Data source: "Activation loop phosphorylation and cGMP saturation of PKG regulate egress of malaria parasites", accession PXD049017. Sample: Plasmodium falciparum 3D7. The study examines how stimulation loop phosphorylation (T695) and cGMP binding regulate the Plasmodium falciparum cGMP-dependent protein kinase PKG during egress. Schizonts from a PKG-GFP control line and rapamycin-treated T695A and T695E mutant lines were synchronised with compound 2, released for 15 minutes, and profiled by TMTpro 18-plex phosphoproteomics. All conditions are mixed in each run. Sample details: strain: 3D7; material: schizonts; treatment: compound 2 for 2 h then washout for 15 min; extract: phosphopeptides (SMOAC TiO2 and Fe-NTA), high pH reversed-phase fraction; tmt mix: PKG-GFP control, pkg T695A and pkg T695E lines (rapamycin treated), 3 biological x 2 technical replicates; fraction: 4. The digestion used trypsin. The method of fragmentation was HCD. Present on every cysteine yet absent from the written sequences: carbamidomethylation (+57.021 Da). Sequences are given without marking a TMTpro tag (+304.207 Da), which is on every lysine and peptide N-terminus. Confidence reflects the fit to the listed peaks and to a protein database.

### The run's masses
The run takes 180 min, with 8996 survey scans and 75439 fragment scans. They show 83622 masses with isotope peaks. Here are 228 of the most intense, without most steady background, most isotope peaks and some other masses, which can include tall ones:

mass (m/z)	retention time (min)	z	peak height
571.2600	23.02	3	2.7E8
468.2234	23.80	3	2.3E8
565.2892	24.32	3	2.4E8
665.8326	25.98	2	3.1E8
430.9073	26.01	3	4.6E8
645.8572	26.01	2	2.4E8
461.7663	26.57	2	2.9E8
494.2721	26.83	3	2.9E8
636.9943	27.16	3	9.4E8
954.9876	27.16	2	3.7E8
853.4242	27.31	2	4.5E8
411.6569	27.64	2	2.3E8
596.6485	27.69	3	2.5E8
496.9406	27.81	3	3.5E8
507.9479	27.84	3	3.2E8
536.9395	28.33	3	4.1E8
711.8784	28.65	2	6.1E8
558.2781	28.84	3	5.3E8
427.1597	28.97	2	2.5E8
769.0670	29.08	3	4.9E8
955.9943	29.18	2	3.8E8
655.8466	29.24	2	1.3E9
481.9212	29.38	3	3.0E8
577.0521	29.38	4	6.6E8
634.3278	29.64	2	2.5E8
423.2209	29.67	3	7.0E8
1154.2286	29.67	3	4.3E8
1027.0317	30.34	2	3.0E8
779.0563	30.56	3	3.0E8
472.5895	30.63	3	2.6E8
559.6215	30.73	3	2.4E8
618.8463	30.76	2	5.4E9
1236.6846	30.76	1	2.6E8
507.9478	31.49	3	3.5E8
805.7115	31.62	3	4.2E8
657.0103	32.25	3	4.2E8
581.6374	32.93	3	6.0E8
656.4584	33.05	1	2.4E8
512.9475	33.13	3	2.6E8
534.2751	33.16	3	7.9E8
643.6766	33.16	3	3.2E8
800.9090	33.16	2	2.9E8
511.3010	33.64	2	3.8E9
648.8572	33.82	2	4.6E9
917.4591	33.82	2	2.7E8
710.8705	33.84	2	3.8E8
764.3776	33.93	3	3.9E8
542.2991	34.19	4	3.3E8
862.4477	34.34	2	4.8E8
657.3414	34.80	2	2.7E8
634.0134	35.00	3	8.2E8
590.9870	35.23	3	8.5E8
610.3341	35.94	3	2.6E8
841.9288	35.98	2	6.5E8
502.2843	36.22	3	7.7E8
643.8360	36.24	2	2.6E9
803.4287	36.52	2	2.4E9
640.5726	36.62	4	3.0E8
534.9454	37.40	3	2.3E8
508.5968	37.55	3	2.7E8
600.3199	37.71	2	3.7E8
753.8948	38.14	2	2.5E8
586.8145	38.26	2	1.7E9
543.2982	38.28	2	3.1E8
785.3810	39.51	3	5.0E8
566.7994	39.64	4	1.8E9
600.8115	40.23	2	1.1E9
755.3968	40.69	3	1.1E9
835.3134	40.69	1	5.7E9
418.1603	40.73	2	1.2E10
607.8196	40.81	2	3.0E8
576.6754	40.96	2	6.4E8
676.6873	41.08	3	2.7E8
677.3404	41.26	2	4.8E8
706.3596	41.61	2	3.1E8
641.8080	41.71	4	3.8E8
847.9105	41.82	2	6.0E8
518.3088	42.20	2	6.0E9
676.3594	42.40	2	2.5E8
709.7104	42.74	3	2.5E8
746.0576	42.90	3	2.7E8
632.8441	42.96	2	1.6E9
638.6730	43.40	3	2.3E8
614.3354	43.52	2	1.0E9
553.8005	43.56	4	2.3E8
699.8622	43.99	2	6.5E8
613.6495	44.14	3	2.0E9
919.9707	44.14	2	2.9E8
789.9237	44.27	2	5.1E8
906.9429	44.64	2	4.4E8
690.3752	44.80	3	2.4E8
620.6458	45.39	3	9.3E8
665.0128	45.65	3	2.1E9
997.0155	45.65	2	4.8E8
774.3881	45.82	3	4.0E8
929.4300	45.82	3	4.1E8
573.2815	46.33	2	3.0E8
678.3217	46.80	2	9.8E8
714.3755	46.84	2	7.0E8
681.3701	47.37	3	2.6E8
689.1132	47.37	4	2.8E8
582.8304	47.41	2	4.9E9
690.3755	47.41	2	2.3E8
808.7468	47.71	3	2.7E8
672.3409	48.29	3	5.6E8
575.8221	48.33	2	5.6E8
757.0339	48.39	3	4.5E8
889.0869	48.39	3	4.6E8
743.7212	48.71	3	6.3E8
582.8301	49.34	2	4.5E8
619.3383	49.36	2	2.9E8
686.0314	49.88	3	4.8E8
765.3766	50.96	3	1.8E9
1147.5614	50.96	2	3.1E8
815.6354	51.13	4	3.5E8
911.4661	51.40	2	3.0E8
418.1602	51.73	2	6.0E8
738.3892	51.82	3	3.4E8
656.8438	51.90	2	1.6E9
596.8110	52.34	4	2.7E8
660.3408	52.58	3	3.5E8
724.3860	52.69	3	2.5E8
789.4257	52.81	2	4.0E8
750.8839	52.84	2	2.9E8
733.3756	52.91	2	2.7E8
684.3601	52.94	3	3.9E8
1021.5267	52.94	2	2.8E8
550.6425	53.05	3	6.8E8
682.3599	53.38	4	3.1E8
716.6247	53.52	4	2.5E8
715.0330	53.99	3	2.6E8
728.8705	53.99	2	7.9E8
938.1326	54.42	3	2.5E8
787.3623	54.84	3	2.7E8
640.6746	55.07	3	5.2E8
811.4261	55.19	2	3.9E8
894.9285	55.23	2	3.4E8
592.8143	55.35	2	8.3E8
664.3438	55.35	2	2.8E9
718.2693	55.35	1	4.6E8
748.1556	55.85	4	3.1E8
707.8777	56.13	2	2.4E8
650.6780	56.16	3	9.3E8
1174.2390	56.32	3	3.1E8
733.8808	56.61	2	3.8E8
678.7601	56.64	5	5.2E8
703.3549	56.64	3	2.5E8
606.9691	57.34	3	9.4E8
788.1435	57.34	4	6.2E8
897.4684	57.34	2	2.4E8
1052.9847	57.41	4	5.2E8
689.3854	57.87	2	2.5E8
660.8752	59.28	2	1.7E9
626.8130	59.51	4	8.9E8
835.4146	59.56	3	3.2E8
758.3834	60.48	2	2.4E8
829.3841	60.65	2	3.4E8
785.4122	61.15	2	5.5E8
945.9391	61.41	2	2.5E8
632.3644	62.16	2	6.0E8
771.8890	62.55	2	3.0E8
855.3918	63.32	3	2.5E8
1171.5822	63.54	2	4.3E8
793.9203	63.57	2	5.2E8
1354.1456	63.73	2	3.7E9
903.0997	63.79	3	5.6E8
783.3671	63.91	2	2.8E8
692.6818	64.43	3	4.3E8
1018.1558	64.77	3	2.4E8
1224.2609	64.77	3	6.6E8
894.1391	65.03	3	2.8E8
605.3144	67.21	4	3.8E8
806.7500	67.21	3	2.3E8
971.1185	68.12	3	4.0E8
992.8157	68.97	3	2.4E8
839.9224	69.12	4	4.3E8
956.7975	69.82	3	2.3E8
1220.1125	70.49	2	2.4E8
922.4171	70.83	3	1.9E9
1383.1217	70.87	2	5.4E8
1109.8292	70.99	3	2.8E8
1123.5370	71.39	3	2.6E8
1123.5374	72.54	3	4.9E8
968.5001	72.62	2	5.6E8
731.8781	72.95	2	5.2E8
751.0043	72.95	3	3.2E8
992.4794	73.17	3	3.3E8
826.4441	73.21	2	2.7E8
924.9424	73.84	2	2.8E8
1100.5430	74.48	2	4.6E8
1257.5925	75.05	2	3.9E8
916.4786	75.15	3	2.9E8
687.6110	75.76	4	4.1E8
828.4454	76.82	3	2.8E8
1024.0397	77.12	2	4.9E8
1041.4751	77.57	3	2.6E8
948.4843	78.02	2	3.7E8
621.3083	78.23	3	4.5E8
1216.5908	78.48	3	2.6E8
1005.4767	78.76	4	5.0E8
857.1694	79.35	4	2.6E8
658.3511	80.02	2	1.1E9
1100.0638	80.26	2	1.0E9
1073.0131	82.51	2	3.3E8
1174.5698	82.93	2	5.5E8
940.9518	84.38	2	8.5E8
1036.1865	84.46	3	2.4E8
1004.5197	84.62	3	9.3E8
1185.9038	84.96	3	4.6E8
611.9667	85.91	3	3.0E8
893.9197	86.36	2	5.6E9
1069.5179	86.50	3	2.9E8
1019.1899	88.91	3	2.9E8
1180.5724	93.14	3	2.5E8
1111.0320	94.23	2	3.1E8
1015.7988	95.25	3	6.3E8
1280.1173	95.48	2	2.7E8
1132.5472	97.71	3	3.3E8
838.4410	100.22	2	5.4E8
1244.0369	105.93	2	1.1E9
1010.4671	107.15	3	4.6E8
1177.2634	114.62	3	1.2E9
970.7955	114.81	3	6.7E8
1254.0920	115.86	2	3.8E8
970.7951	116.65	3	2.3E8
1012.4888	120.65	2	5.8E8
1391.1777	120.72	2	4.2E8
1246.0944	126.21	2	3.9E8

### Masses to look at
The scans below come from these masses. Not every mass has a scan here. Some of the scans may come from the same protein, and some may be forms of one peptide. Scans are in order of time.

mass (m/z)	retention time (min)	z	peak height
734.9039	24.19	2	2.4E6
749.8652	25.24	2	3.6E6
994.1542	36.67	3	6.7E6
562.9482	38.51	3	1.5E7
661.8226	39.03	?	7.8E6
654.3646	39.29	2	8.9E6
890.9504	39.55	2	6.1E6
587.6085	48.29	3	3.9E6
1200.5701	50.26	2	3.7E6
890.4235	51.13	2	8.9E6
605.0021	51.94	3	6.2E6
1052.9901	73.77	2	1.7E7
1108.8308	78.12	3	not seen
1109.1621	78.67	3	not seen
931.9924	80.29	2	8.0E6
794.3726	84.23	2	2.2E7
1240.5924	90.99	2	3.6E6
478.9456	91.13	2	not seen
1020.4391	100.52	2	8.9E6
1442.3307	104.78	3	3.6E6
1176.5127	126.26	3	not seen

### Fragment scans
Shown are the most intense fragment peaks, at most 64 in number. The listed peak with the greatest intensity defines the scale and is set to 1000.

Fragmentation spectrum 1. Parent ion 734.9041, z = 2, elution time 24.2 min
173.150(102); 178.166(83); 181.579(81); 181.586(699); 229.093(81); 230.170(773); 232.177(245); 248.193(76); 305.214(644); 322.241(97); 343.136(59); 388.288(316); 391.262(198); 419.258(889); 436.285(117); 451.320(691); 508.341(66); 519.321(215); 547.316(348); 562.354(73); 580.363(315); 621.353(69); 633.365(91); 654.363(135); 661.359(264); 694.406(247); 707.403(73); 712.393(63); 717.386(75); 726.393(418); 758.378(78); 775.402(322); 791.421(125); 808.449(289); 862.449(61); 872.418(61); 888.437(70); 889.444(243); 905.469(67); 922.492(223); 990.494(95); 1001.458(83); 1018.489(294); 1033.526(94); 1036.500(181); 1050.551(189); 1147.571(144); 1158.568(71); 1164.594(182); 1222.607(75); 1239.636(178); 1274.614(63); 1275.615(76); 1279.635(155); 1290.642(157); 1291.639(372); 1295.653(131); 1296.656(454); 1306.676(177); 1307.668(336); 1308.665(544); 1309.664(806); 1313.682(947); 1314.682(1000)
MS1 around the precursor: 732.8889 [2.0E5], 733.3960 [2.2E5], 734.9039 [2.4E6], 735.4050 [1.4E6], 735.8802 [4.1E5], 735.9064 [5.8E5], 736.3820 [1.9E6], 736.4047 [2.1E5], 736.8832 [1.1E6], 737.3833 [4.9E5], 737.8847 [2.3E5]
ID: NQNNNEK
ID confidence: 0.99
Protein: Merozoite surface protein 3 (PF3D7_1035400, Q8IJ55)
Matched peaks: 419.258 b1; 451.320 y1; 305.214 cleaved tag; 726.393 parent-NH3++; 547.316 b2; 775.402 b4; 580.363 y2; 1018.489 b6; 808.449 y4; 661.359 b3; 694.406 y3; 889.444 b5; 922.492 y5; 519.321 a2; 391.262 a1; 1050.551 y6; 791.421 y4-NH3; 990.494 a6; 1033.526 y6-NH3; 633.365 a3; 1001.458 b6-NH3; 758.378 b4-NH3; 562.354 y2-H2O; 905.469 y5-NH3; 872.418 b5-NH3; 343.136 internal NNN

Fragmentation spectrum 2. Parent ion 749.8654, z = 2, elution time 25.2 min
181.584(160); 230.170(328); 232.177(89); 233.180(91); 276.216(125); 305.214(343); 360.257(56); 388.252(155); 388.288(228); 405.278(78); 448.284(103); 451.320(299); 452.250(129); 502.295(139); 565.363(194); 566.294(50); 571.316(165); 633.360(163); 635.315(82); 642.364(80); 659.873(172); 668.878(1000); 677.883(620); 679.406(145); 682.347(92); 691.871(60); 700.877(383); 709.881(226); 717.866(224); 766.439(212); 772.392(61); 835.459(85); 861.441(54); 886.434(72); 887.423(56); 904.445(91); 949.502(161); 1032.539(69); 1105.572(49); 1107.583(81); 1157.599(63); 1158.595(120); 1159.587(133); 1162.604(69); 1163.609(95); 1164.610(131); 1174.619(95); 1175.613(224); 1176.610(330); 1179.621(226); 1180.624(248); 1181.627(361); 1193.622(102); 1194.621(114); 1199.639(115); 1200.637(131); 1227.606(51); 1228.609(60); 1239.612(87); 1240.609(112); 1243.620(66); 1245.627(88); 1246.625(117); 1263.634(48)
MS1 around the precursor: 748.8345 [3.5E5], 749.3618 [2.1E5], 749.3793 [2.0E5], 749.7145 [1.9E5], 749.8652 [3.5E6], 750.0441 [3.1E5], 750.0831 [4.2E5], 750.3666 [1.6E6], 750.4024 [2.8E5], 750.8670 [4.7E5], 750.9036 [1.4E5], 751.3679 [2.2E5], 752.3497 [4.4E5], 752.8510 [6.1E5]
ID: M[Oxidation]NS[Phospho]SNNK
ID confidence: 0.98
Protein: Uncharacterized protein (PF3D7_1206300, A0A143ZZM5)
Matched peaks: 700.877 parent-H3PO4++; 305.214 cleaved tag; 451.320 y1; 717.866 parent-CH4SO++; 766.439 y4; 565.363 y2; 949.502 y6-H3PO4; 679.406 y3; 502.295 b2-CH4SO; 452.250 b1; 835.459 y5-H3PO4; 635.315 b3-H3PO4; 566.294 b2

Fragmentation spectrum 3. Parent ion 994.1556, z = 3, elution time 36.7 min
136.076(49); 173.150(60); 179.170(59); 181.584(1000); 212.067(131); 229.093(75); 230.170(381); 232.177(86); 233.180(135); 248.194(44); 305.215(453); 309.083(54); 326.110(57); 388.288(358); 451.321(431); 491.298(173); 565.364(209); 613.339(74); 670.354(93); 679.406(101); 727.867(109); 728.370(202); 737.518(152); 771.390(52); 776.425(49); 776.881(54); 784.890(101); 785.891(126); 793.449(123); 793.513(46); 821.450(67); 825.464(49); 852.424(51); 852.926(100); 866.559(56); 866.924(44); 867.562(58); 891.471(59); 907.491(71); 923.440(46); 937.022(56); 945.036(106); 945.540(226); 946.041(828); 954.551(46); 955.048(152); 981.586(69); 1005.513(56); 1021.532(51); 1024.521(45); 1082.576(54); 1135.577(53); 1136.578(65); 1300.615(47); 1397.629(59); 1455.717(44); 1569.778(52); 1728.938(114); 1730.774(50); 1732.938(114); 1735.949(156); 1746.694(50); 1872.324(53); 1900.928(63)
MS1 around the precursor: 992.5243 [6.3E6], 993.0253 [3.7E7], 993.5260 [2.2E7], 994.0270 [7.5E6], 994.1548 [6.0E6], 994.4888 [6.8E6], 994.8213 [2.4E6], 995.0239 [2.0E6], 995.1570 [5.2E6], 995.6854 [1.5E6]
ID: KEDNEDDNYNNNNNNNK
ID confidence: 0.99
Protein: Uncharacterized protein (PF3D7_1206300, A0A143ZZM5)
Matched peaks: 305.215 cleaved tag; 451.321 y1; 565.364 y2; 491.298 b3++; 737.518 b1; 793.449 y4; 727.867 b7++; 784.890 b8++; 679.406 y3; 670.354 b6++; 907.491 y5; 981.586 b3; 1136.578 y7 isotope; 867.562 b2 isotope; 866.559 b2; 1135.577 y7; 1021.532 y6; 136.076 imm(Y); 776.425 y4-NH3; 923.440 b10++

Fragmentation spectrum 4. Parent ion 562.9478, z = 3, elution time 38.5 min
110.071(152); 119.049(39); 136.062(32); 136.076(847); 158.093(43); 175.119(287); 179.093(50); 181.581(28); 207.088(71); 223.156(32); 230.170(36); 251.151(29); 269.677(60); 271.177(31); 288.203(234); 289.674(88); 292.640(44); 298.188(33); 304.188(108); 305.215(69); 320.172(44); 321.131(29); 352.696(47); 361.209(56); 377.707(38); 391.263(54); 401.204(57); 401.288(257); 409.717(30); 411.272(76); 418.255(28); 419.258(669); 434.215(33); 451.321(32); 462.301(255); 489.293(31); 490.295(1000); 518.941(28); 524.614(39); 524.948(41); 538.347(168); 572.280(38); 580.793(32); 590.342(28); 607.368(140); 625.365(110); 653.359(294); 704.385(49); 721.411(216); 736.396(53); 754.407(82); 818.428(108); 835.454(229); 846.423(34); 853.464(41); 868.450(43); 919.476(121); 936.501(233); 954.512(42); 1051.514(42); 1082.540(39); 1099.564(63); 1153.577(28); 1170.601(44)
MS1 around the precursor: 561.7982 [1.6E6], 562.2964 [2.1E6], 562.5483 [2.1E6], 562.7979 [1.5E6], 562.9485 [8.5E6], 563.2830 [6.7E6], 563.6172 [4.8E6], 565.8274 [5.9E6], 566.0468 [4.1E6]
ID: NAYTNNS[Phospho]HIIR
ID confidence: 0.99
Protein: Uncharacterized protein (PF3D7_1206300, A0A143ZZM5)
Matched peaks: 490.295 b2; 136.076 imm(Y); 419.258 b1; 653.359 b3; 175.119 y1; 401.288 y3; 462.301 a2; 288.203 y2; 936.501 y8-H3PO4; 835.454 y7-H3PO4; 721.411 y6-H3PO4; 538.347 y4; 110.071 imm(H); 607.368 y5-H3PO4; 625.365 a3; 304.188 y5-H3PO4++; 754.407 b4; 305.215 cleaved tag; 1099.564 y9-H3PO4; 269.677 y4++; 361.209 y6-H3PO4++; 391.263 a1; 736.396 b4-H2O; 1170.601 y10-H3PO4; 868.450 b5; 158.093 y1-NH3; 1051.514 b7-H3PO4; 223.156 internal HI-CO; 271.177 y2-NH3; 251.151 internal HI

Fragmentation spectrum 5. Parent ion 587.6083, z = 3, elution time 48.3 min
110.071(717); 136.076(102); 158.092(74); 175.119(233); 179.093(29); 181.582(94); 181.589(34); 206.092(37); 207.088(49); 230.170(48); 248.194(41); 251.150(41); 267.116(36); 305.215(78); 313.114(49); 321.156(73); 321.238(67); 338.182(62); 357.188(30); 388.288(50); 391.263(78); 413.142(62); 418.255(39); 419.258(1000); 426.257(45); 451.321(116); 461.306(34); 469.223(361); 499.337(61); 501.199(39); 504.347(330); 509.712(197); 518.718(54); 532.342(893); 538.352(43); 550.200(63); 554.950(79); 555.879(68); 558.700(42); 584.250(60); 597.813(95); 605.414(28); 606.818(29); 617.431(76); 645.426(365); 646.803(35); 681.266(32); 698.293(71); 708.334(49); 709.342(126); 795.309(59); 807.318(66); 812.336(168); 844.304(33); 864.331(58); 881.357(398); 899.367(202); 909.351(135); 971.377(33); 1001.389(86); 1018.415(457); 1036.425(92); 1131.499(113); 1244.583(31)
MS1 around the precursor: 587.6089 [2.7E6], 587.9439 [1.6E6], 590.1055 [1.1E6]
ID: NIIHS[Phospho]NNDMYR
ID confidence: 0.99
Protein: Uncharacterized protein (PF3D7_1206300, A0A143ZZM5)
Matched peaks: 419.258 b1; 532.342 b2; 110.071 imm(H); 1018.415 y8-H3PO4; 881.357 y7-H3PO4; 645.426 b3; 469.223 y3; 504.347 a2; 175.119 y1; 509.712 y8-H3PO4++; 812.336 y6; 1131.499 y9-H3PO4; 136.076 imm(Y); 597.813 b8-H3PO4++; 554.950 parent-H3PO4+++; 305.215 cleaved tag; 391.263 a1; 617.431 a3; 158.092 y1-NH3; 321.156 y2-NH3; 698.293 y5; 338.182 y2; 584.250 y4; 795.309 y6-NH3; 426.257 b5-H3PO4++; 558.700 y8++; 251.150 internal IH; 646.803 b8++; 681.266 y5-NH3; 1244.583 y10-H3PO4

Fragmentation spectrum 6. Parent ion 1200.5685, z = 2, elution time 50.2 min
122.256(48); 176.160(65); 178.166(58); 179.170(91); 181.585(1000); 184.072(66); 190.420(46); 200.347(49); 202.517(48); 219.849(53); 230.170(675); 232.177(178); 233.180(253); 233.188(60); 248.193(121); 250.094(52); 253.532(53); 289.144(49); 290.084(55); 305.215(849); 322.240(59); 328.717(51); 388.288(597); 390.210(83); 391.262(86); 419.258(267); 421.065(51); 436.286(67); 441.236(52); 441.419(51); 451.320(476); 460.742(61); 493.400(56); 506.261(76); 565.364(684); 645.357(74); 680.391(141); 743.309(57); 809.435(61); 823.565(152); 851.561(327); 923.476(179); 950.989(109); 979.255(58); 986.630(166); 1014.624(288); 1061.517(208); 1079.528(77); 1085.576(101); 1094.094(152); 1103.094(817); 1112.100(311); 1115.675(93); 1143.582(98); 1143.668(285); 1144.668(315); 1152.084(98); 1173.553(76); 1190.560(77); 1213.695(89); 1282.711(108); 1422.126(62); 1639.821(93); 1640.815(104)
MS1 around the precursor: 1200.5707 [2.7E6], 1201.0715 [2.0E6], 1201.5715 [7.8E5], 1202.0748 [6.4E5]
ID: NKYES[Phospho]S[Phospho]NEDNK
ID confidence: 0.98
Protein: Uncharacterized protein (PF3D7_1206300, A0A143ZZM5)
Matched peaks: 305.215 cleaved tag; 565.364 y2; 451.320 y1; 851.561 b2; 1144.668 b4 isotope; 1014.624 b3; 1143.668 b4; 419.258 b1; 923.476 y5; 986.630 a3; 823.565 a2; 680.391 y3; 1115.675 a4; 391.262 a1; 809.435 y4

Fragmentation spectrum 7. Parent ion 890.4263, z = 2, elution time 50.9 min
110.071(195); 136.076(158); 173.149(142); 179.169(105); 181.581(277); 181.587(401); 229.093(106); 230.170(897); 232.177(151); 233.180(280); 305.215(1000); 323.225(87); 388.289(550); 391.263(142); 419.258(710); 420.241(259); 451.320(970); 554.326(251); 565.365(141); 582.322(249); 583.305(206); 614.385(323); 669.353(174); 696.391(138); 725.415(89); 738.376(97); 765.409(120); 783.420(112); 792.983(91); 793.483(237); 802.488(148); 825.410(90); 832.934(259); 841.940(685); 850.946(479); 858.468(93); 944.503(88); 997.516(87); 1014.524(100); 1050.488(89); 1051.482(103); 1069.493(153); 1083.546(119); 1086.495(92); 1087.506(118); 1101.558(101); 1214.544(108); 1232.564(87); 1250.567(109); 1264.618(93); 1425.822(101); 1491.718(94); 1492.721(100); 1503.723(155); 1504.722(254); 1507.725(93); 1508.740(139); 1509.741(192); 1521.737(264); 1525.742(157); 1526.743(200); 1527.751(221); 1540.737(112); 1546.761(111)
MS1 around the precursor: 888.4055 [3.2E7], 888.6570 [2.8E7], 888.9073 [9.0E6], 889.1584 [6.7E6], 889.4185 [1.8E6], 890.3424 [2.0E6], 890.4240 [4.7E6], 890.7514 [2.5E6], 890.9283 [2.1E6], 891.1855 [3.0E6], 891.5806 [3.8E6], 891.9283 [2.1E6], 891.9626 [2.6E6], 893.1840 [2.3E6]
ID: NYSS[Phospho]SNEYK
ID confidence: 0.95
Protein: CX3CL1-binding protein 2 (CBP2, Q8IEJ0)
Matched peaks: 305.215 cleaved tag; 451.320 y1; 419.258 b1; 614.385 y2; 554.326 a2; 582.322 b2; 669.353 b3; 136.076 imm(Y); 391.263 a1; 738.376 b4-H3PO4; 825.410 b5-H3PO4; 725.415 y3-H2O; 944.503 y5

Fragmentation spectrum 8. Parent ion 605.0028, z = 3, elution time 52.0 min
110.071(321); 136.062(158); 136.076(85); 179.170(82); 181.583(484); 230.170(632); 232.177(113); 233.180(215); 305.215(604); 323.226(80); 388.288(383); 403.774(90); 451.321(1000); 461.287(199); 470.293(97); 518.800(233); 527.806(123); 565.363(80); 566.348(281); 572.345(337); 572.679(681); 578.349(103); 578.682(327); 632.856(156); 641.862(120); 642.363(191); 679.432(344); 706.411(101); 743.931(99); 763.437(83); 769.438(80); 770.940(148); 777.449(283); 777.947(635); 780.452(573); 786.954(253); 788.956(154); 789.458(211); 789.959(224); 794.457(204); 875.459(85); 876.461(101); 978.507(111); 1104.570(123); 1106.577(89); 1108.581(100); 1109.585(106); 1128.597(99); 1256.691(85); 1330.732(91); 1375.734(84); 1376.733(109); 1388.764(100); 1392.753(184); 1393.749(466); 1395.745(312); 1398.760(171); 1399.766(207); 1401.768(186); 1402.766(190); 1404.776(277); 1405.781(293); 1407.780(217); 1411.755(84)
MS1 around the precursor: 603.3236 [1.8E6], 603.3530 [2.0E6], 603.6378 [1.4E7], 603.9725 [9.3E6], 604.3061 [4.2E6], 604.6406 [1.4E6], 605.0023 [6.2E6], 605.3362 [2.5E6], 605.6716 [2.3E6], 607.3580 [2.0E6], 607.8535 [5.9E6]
ID: KS[Phospho]DDIDK
ID confidence: 0.99
Protein: rRNA (Adenosine-2'-O-)-methyltransferase, putative (PF3D7_1429400, Q8ILH0)
Matched peaks: 451.321 y1; 572.679 parent-H3PO4+++ isotope; 305.215 cleaved tag; 679.432 y3; 572.345 parent-H3PO4+++; 566.348 y2; 518.800 b4-H3PO4++; 794.457 y4; 461.287 b3-H3PO4++; 632.856 b6-H3PO4++; 978.507 y6-H3PO4; 403.774 b2-H3PO4++

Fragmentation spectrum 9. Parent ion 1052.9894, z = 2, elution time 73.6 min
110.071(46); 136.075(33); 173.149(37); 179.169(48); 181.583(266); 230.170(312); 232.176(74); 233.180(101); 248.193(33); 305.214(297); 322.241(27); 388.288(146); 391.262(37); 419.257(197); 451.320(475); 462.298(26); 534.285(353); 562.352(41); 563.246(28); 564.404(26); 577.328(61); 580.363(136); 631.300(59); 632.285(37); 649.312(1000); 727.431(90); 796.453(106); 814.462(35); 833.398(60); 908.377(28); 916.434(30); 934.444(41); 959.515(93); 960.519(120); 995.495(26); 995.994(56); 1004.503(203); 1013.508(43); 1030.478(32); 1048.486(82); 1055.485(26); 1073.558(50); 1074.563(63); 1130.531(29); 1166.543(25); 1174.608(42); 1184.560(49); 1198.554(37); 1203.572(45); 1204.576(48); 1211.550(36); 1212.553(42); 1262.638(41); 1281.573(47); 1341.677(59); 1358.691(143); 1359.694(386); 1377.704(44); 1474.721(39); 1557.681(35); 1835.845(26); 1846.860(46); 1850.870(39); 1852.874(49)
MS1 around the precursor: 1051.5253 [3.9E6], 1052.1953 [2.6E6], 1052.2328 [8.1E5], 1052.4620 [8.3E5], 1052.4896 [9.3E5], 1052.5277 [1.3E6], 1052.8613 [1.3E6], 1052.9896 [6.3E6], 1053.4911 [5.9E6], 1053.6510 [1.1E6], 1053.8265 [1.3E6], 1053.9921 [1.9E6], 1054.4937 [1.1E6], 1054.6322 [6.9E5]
ID: NDDPSTNYS[Phospho]FEK
ID confidence: 0.99
Protein: Uncharacterized protein (PF3D7_1206300, A0A143ZZM5)
Matched peaks: 649.312 b3; 451.320 y1; 534.285 b2; 305.214 cleaved tag; 419.257 b1; 1358.691 y9-H3PO4; 580.363 y2; 796.453 y4-H3PO4; 959.515 y5-H3PO4; 727.431 y3; 1048.486 b7; 1074.563 y6-H3PO4 isotope; 833.398 b5; 631.300 b3-H2O; 1073.558 y6-H3PO4; 1174.608 y7-H3PO4; 1212.553 b8 isotope; 934.444 b6; 562.352 y2-H2O; 391.262 a1; 632.285 b3-NH3; 1211.550 b8; 136.075 imm(Y); 1030.478 b7-H2O; 916.434 b6-H2O; 563.246 internal PSTNY

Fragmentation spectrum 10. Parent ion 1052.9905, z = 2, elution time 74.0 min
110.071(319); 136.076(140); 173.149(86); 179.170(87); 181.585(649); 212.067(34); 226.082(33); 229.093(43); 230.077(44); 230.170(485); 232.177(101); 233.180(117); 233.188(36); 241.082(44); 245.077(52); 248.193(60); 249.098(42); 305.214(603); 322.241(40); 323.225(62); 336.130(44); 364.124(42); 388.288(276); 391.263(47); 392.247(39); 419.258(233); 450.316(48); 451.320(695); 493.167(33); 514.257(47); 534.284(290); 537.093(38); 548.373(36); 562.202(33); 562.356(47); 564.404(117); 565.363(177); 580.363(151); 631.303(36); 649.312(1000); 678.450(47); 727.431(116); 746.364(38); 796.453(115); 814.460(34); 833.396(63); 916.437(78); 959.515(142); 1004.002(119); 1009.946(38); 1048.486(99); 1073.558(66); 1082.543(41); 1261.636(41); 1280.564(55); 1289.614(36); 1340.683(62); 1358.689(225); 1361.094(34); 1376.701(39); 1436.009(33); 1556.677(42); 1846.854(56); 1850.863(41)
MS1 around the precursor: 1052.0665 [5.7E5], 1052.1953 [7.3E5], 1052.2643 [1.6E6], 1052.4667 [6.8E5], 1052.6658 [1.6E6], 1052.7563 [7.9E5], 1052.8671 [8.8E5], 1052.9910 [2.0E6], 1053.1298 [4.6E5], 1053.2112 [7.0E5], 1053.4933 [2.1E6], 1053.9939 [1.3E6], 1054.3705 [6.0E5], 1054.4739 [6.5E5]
The same precursor as scan 9 and at about the same time. Shared peaks include scan 9's b1, b2, b3, b5, b7, y1, y2 and y3.
ID: NDDPSTNYS[Phospho]FEK
ID confidence: 0.99
Protein: Uncharacterized protein (PF3D7_1206300, A0A143ZZM5)
Matched peaks: 649.312 b3; 451.320 y1; 305.214 cleaved tag; 534.284 b2; 419.258 b1; 1358.689 y9-H3PO4; 580.363 y2; 959.515 y5-H3PO4; 136.076 imm(Y); 1004.002 parent-H3PO4++; 727.431 y3; 796.453 y4-H3PO4; 1048.486 b7; 916.437 b6-H2O; 1073.558 y6-H3PO4; 833.396 b5; 1280.564 b9-H3PO4; 562.356 y2-H2O; 391.263 a1; 1556.677 b11-H3PO4; 1261.636 y8-H3PO4; 746.364 b4; 631.303 b3-H2O

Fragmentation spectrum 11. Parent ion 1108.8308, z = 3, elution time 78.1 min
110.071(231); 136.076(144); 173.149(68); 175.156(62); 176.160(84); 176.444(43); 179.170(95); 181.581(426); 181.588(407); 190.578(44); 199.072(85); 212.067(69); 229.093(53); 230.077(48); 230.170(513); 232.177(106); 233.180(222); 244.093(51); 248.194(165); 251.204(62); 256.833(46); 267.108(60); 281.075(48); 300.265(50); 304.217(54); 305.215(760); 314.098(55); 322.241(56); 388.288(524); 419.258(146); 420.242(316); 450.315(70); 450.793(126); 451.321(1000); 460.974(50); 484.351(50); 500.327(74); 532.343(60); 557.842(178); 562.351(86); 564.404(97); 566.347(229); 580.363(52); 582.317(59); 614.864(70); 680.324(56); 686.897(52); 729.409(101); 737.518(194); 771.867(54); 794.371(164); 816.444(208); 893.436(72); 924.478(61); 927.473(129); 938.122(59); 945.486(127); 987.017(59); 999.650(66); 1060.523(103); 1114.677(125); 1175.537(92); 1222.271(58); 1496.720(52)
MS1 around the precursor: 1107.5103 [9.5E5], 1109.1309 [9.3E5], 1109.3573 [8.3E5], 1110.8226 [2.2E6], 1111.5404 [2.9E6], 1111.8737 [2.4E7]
ID: KYVDNTNEDS[Phospho]NT[Phospho]DDESYDK
ID confidence: 0.50
Other contenders: KYVDNT[Phospho]NEDS[Phospho]NTDDESYDK 0.35; KYVDNT[Phospho]NEDSNT[Phospho]DDESYDK 0.10
Same sequence; the site is what is uncertain.
Protein: Uncharacterized protein (PF3D7_1206300, A0A143ZZM5)
Matched peaks for the first candidate: 451.321 y1; 305.215 cleaved tag; 566.347 y2; 816.444 y4; 737.518 b1; 557.842 b4++; 136.076 imm(Y); 927.473 y5-H2O; 945.486 y5; 450.793 b2++; 1114.677 b4; 1060.523 y6; 729.409 y3; 1175.537 y7; 500.327 b3++; 614.864 b5++; 999.650 b3

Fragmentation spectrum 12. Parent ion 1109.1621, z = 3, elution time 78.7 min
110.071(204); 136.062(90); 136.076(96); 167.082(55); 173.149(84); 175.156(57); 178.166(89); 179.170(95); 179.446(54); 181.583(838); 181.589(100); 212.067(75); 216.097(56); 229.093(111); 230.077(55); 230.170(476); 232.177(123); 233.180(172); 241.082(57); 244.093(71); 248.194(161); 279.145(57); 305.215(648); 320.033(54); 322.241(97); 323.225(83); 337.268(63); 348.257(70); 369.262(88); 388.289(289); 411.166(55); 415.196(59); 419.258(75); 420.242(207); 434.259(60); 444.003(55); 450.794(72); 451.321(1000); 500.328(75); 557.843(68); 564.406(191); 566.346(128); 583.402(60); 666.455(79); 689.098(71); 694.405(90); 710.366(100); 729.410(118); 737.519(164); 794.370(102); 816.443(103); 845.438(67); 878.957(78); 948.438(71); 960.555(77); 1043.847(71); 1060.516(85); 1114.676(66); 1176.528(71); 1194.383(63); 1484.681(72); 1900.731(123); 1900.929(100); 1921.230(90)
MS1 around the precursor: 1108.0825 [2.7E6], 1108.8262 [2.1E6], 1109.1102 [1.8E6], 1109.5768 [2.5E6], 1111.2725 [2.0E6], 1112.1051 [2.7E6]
ID: KYVDNTNEDS[Phospho]NT[Phospho]DDESYDK with an M+1 precursor
ID confidence: 0.70
Other contenders: KYVDNT[Phospho]NEDSNT[Phospho]DDESYDK with an M+1 precursor 0.15; KYVDNT[Phospho]NEDS[Phospho]NTDDESYDK with an M+1 precursor 0.10
Same sequence; the site is what is uncertain.
Protein: Uncharacterized protein (PF3D7_1206300, A0A143ZZM5)
Matched peaks for the first candidate: 451.321 y1; 305.215 cleaved tag; 737.519 b1; 566.346 y2; 729.410 y3; 816.443 y4; 136.076 imm(Y); 369.262 b1++; 1060.516 y6; 878.957 b10-H3PO4++; 500.328 b3++; 450.794 b2++; 557.843 b4++; 1114.676 b4

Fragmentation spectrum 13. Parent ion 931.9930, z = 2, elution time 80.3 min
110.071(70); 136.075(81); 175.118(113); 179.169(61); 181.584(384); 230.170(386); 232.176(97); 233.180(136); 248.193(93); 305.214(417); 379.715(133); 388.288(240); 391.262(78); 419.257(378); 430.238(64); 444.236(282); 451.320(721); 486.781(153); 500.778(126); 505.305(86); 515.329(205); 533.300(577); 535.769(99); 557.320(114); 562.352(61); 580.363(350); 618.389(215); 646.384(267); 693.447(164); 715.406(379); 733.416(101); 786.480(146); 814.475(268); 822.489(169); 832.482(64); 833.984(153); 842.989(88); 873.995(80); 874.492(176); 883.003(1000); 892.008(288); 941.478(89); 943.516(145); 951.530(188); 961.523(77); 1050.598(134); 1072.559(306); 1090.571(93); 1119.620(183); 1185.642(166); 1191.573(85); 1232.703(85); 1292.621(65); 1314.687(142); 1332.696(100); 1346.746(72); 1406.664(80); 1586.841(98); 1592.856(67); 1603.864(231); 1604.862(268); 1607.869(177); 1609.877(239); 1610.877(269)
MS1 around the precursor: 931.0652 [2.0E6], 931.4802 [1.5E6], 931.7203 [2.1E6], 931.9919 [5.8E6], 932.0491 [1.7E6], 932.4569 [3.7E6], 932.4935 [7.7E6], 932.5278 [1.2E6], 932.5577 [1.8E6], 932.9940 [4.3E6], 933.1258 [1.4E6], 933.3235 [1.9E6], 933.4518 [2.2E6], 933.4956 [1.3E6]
ID: NNIS[Phospho]VEEIEK
ID confidence: 0.99
Protein: Uncharacterized protein (PF3D7_1206300, A0A143ZZM5)
Matched peaks: 883.003 parent-H3PO4++; 451.320 y1; 533.300 b2; 305.214 cleaved tag; 715.406 b4-H3PO4; 419.257 b1; 580.363 y2; 1072.559 b7-H3PO4; 814.475 b5-H3PO4; 646.384 b3; 618.389 a3; 951.530 y5; 1119.620 y7-H3PO4; 822.489 y4; 1185.642 b8-H3PO4; 693.447 y3; 943.516 b6-H3PO4; 1314.687 b9-H3PO4; 1050.598 y6; 505.305 a2; 1232.703 y8-H3PO4; 391.262 a1; 1346.746 y9-H3PO4; 562.352 y2-H2O

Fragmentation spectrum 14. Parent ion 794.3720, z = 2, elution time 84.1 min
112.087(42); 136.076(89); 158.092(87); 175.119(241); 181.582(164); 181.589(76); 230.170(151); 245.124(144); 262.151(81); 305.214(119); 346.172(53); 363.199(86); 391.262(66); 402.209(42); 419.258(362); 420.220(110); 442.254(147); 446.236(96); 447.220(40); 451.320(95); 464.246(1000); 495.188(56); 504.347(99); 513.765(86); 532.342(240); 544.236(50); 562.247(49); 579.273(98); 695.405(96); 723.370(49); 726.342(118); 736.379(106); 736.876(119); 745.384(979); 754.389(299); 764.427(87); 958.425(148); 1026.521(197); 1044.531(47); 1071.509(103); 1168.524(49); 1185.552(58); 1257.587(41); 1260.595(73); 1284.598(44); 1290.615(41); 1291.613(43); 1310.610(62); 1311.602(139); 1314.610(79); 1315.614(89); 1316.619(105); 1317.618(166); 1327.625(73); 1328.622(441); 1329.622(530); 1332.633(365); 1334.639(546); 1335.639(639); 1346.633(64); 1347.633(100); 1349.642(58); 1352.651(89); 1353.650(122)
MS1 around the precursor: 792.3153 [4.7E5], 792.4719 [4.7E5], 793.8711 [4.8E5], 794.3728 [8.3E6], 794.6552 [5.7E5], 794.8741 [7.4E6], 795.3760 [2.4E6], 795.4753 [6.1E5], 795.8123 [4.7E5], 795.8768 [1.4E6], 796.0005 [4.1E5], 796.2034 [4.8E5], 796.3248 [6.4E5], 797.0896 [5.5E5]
ID: NLYS[Phospho]FDTTSR
ID confidence: 0.99
Protein: Uncharacterized protein (PF3D7_1206300, A0A143ZZM5)
Matched peaks: 464.246 y4; 745.384 parent-H3PO4++; 419.258 b1; 175.119 y1; 532.342 b2; 1026.521 b6-H3PO4; 958.425 y8-H3PO4; 245.124 y2-NH3; 305.214 cleaved tag; 726.342 y6; 1071.509 y9-H3PO4; 504.347 a2; 579.273 y5; 695.405 b3; 446.236 y4-H2O; 136.076 imm(Y); 764.427 b4-H3PO4; 158.092 y1-NH3; 363.199 y3; 262.151 y2; 391.262 a1; 346.172 y3-NH3; 562.247 y5-NH3; 112.087 imm(R-NH3); 447.220 y4-NH3

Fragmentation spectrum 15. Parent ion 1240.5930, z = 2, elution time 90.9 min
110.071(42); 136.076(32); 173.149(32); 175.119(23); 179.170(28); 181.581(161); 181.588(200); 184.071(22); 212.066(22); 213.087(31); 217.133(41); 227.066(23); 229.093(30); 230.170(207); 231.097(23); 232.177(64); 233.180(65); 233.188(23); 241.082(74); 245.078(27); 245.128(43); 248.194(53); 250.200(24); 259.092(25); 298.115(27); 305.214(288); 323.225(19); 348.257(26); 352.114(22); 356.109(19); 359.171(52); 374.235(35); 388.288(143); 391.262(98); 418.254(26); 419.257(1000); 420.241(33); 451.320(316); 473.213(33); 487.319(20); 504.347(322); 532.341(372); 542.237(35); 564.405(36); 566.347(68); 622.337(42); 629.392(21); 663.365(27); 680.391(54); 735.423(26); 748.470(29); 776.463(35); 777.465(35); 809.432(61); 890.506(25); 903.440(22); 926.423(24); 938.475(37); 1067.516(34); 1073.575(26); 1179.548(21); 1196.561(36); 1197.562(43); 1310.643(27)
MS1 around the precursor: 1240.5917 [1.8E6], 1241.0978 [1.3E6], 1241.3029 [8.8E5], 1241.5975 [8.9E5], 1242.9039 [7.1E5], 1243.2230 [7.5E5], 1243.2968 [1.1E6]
ID: NIPFNNS[Phospho]IEEEENDK
ID confidence: 0.99
Protein: CID domain-containing protein (PF3D7_1140800, Q8IHV7)
Matched peaks: 419.257 b1; 532.341 b2; 504.347 a2; 451.320 y1; 305.214 cleaved tag; 391.262 a1; 241.082 internal EE-H2O; 566.347 y2; 809.432 y4; 680.391 y3; 359.171 internal PFN; 245.128 internal PF; 1197.562 y7 isotope; 217.133 internal PF-CO; 938.475 y5; 1196.561 y7; 777.465 b4 isotope; 776.463 b4; 1067.516 y6; 473.213 internal PFNN; 229.093 internal NN; 748.470 a4; 663.365 y3-NH3; 1073.575 b7-H3PO4; 259.092 internal EE; 890.506 b5; 231.097 internal EE-CO; 629.392 b3

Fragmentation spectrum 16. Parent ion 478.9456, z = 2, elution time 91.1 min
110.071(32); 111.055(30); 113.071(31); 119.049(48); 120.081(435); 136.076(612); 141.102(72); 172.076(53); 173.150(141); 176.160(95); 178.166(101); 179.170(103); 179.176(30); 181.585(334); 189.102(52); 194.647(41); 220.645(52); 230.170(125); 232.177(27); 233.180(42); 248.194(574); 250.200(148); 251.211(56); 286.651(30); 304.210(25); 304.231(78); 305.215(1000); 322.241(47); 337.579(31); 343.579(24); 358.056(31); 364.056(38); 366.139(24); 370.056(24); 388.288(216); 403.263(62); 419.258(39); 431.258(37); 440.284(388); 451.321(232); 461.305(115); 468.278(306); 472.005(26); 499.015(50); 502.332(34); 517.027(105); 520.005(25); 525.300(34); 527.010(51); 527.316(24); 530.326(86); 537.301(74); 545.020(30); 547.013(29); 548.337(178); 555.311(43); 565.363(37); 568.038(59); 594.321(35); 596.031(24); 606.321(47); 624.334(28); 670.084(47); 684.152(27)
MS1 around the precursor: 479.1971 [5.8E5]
ID: not identified

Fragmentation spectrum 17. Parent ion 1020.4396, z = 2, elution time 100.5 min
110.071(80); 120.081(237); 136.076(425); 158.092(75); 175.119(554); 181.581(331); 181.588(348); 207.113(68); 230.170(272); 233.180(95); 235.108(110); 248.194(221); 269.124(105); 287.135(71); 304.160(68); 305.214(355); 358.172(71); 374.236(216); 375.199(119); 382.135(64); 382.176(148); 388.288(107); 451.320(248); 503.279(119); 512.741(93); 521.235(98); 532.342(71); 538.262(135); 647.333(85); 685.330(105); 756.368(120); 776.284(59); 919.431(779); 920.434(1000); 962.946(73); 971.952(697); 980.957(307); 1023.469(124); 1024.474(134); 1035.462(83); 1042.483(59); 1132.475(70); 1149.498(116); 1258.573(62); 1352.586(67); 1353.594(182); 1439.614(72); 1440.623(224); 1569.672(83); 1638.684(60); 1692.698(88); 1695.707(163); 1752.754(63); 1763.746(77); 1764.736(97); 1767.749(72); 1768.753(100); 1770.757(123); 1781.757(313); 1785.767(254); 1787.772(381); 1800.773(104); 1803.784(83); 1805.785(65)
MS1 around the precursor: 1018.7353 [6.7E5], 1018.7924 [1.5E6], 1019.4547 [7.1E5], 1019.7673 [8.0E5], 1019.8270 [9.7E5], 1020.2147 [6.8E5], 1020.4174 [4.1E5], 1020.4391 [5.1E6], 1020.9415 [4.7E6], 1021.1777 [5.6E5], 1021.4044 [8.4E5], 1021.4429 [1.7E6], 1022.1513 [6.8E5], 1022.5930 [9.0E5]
ID: S[Phospho]ESGFNDYAFYAER
ID confidence: 0.95
Protein: Uncharacterized protein (PF3D7_1206300, A0A143ZZM5)
Matched peaks: 919.431 y7; 175.119 y1; 136.076 imm(Y); 305.214 cleaved tag; 120.081 imm(F); 382.176 internal YAF; 538.262 y4; 1024.474 b7-H3PO4 isotope; 1023.469 b7-H3PO4; 756.368 y6; 375.199 y3; 503.279 b2-H3PO4; 685.330 y5; 521.235 y4-NH3; 647.333 b4-H3PO4; 158.092 y1-NH3; 1439.614 y12; 358.172 y3-NH3; 287.135 y2-NH3; 304.160 y2; 1352.586 y11

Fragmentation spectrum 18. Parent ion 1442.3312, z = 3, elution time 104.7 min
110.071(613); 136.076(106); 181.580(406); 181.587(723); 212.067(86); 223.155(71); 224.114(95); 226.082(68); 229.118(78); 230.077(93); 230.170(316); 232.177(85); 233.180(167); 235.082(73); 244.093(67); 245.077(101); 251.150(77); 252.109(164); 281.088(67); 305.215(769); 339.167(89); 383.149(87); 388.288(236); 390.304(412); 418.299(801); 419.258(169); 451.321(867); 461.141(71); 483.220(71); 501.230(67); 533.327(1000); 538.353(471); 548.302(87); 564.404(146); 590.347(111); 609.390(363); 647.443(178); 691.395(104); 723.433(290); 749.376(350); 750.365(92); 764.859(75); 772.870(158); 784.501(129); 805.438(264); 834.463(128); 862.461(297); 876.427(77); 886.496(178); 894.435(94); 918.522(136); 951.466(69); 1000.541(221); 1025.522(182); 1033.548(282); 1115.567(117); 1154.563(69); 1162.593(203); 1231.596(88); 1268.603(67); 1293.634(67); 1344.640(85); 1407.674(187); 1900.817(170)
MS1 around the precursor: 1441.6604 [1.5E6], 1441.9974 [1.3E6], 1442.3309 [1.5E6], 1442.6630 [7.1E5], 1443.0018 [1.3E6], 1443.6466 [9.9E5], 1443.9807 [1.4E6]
ID: NESNIYENTDNTLSGISNEGEEYIY[Phospho]ENHM[Oxidation]LK
ID confidence: 0.25
Other contenders: NESNIYENTDNTLS[Phospho]GISNEGEEYIYENHM[Oxidation]LK 0.15; NESNIYENTDNTLSGIS[Phospho]NEGEEYIYENHM[Oxidation]LK 0.15; NESNIYENTDNTLSGISNEGEEY[Phospho]IYENHM[Oxidation]LK 0.15; another sequence or form 0.30
Same sequence; the site is what is uncertain.
Protein: CID domain-containing protein (PF3D7_1140800, Q8IHV7), if the peptide is right
Matched peaks for the first candidate: 451.321 y1; 305.215 cleaved tag; 110.071 imm(H); 749.376 b4; 862.461 b5; 1025.522 b6; 647.443 y3-CH4SO; 419.258 b1; 564.404 y2; 784.501 y4-CH4SO; 834.463 a5; 136.076 imm(Y); 548.302 b2; 1154.563 b7; 1268.603 b8

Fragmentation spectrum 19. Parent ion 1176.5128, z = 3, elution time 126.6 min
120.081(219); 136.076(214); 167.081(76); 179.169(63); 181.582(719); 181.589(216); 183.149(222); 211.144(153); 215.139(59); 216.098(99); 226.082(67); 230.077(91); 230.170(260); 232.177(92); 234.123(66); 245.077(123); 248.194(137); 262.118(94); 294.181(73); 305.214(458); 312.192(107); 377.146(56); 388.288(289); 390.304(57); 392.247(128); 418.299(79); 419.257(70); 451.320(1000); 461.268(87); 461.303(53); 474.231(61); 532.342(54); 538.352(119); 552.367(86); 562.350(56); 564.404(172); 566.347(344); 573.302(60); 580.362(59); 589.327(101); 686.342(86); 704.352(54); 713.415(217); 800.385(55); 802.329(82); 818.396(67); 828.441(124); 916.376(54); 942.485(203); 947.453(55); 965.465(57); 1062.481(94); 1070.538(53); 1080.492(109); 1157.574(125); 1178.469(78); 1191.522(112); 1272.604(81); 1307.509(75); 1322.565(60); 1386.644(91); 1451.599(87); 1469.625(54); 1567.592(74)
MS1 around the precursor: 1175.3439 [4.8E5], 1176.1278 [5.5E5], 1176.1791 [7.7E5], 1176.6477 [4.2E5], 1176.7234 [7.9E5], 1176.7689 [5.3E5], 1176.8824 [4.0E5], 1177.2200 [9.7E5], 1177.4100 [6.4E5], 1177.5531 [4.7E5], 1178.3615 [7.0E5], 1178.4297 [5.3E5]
ID: SS[Phospho]QDNFDEMEPLTNFNDSQNDFDK with an M+2 precursor
ID confidence: 0.70
Other contenders: SS[Phospho]QDNFDEMEPLTN[Deamidated]FNDSQNDFDK with an M+1 precursor 0.25
The 1 Da shift has two readings: isotope or deamidation.
Protein: CID domain-containing protein (PF3D7_1140800, Q8IHV7)
Matched peaks for the first candidate: 451.320 y1; 305.214 cleaved tag; 566.347 y2; 183.149 internal PL-CO; 120.081 imm(F); 713.415 y3; 942.485 y5; 211.144 internal PL; 392.247 b1; 1157.574 y7; 828.441 y4; 245.077 internal DE; 1080.492 b7-H3PO4; 312.192 internal PLT; 589.327 b3-H3PO4; 216.098 internal TN; 262.118 internal NF; 230.077 internal DN; 1386.644 y9; 461.268 b2-H3PO4; 802.329 b4; 1272.604 y8; 1178.469 b7; 1307.509 b8; 1567.592 b10; 294.181 internal PLT-H2O; 818.396 b5-H3PO4; 234.123 internal NF-CO; 573.302 internal PLTNF; 215.139 internal LT; 965.465 b6-H3PO4; 377.146 internal DNF; 1469.625 b10-H3PO4; 916.376 b5; 704.352 b4-H3PO4; 1070.538 y6

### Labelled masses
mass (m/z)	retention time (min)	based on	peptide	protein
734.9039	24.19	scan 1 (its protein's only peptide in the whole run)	NQNNNEK	Merozoite surface protein 3 (Q8IJ55) (rests on one peptide)
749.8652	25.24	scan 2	M[Oxidation]NS[Phospho]SNNK	Uncharacterized protein (A0A143ZZM5)
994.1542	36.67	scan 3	KEDNEDDNYNNNNNNNK	Uncharacterized protein (A0A143ZZM5)
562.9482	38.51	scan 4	NAYTNNS[Phospho]HIIR	Uncharacterized protein (A0A143ZZM5)
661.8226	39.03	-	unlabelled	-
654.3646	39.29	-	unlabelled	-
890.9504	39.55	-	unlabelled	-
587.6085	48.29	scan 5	NIIHS[Phospho]NNDMYR	Uncharacterized protein (A0A143ZZM5)
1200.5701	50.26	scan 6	NKYES[Phospho]S[Phospho]NEDNK	Uncharacterized protein (A0A143ZZM5)
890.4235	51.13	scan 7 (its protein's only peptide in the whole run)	NYSS[Phospho]SNEYK	CBP2 (rests on one peptide)
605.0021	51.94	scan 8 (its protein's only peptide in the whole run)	KS[Phospho]DDIDK	rRNA (Adenosine-2'-O-)-methyltransferase, putative (Q8ILH0) (rests on one peptide)
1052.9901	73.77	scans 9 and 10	NDDPSTNYS[Phospho]FEK	Uncharacterized protein (A0A143ZZM5)
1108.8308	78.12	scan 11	KYVDNTNEDS[Phospho]NT[Phospho]DDESYDK (site uncertain)	Uncharacterized protein (A0A143ZZM5)
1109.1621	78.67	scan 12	KYVDNTNEDS[Phospho]NT[Phospho]DDESYDK with an M+1 precursor (site uncertain)	Uncharacterized protein (A0A143ZZM5)
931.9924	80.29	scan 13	NNIS[Phospho]VEEIEK	Uncharacterized protein (A0A143ZZM5)
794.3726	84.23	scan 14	NLYS[Phospho]FDTTSR	Uncharacterized protein (A0A143ZZM5)
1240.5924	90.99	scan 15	NIPFNNS[Phospho]IEEEENDK	CID domain-containing protein (Q8IHV7)
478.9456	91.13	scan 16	unlabelled	-
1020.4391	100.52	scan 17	S[Phospho]ESGFNDYAFYAER	Uncharacterized protein (A0A143ZZM5)
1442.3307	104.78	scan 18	NESNIYENTDNTLSGISNEGEEYIY[Phospho]ENHM[Oxidation]LK (only a guess)	CID domain-containing protein (Q8IHV7), if the peptide is right
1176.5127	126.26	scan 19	SS[Phospho]QDNFDEMEPLTNFNDSQNDFDK with an M+2 precursor (uncertain)	CID domain-containing protein (Q8IHV7)

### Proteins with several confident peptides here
- Scans 2, 3, 4, 5, 6, 9, 10, 11, 12, 13, 14 and 17: 10 peptides of Uncharacterized protein (PF3D7_1206300, A0A143ZZM5). These scans cover residues 485-503, 1564-1577, 1681-1687, 2145-2171, 2232-2242, 2447-2457, 2653-2664, 2718-2728 and 2738-2747 of its 2760 residues.
- Scans 15 and 19: 2 peptides of CID domain-containing protein (PF3D7_1140800, Q8IHV7). These scans cover residues 276-299 and 391-405 of its 803 residues. Scan 18 may belong here too.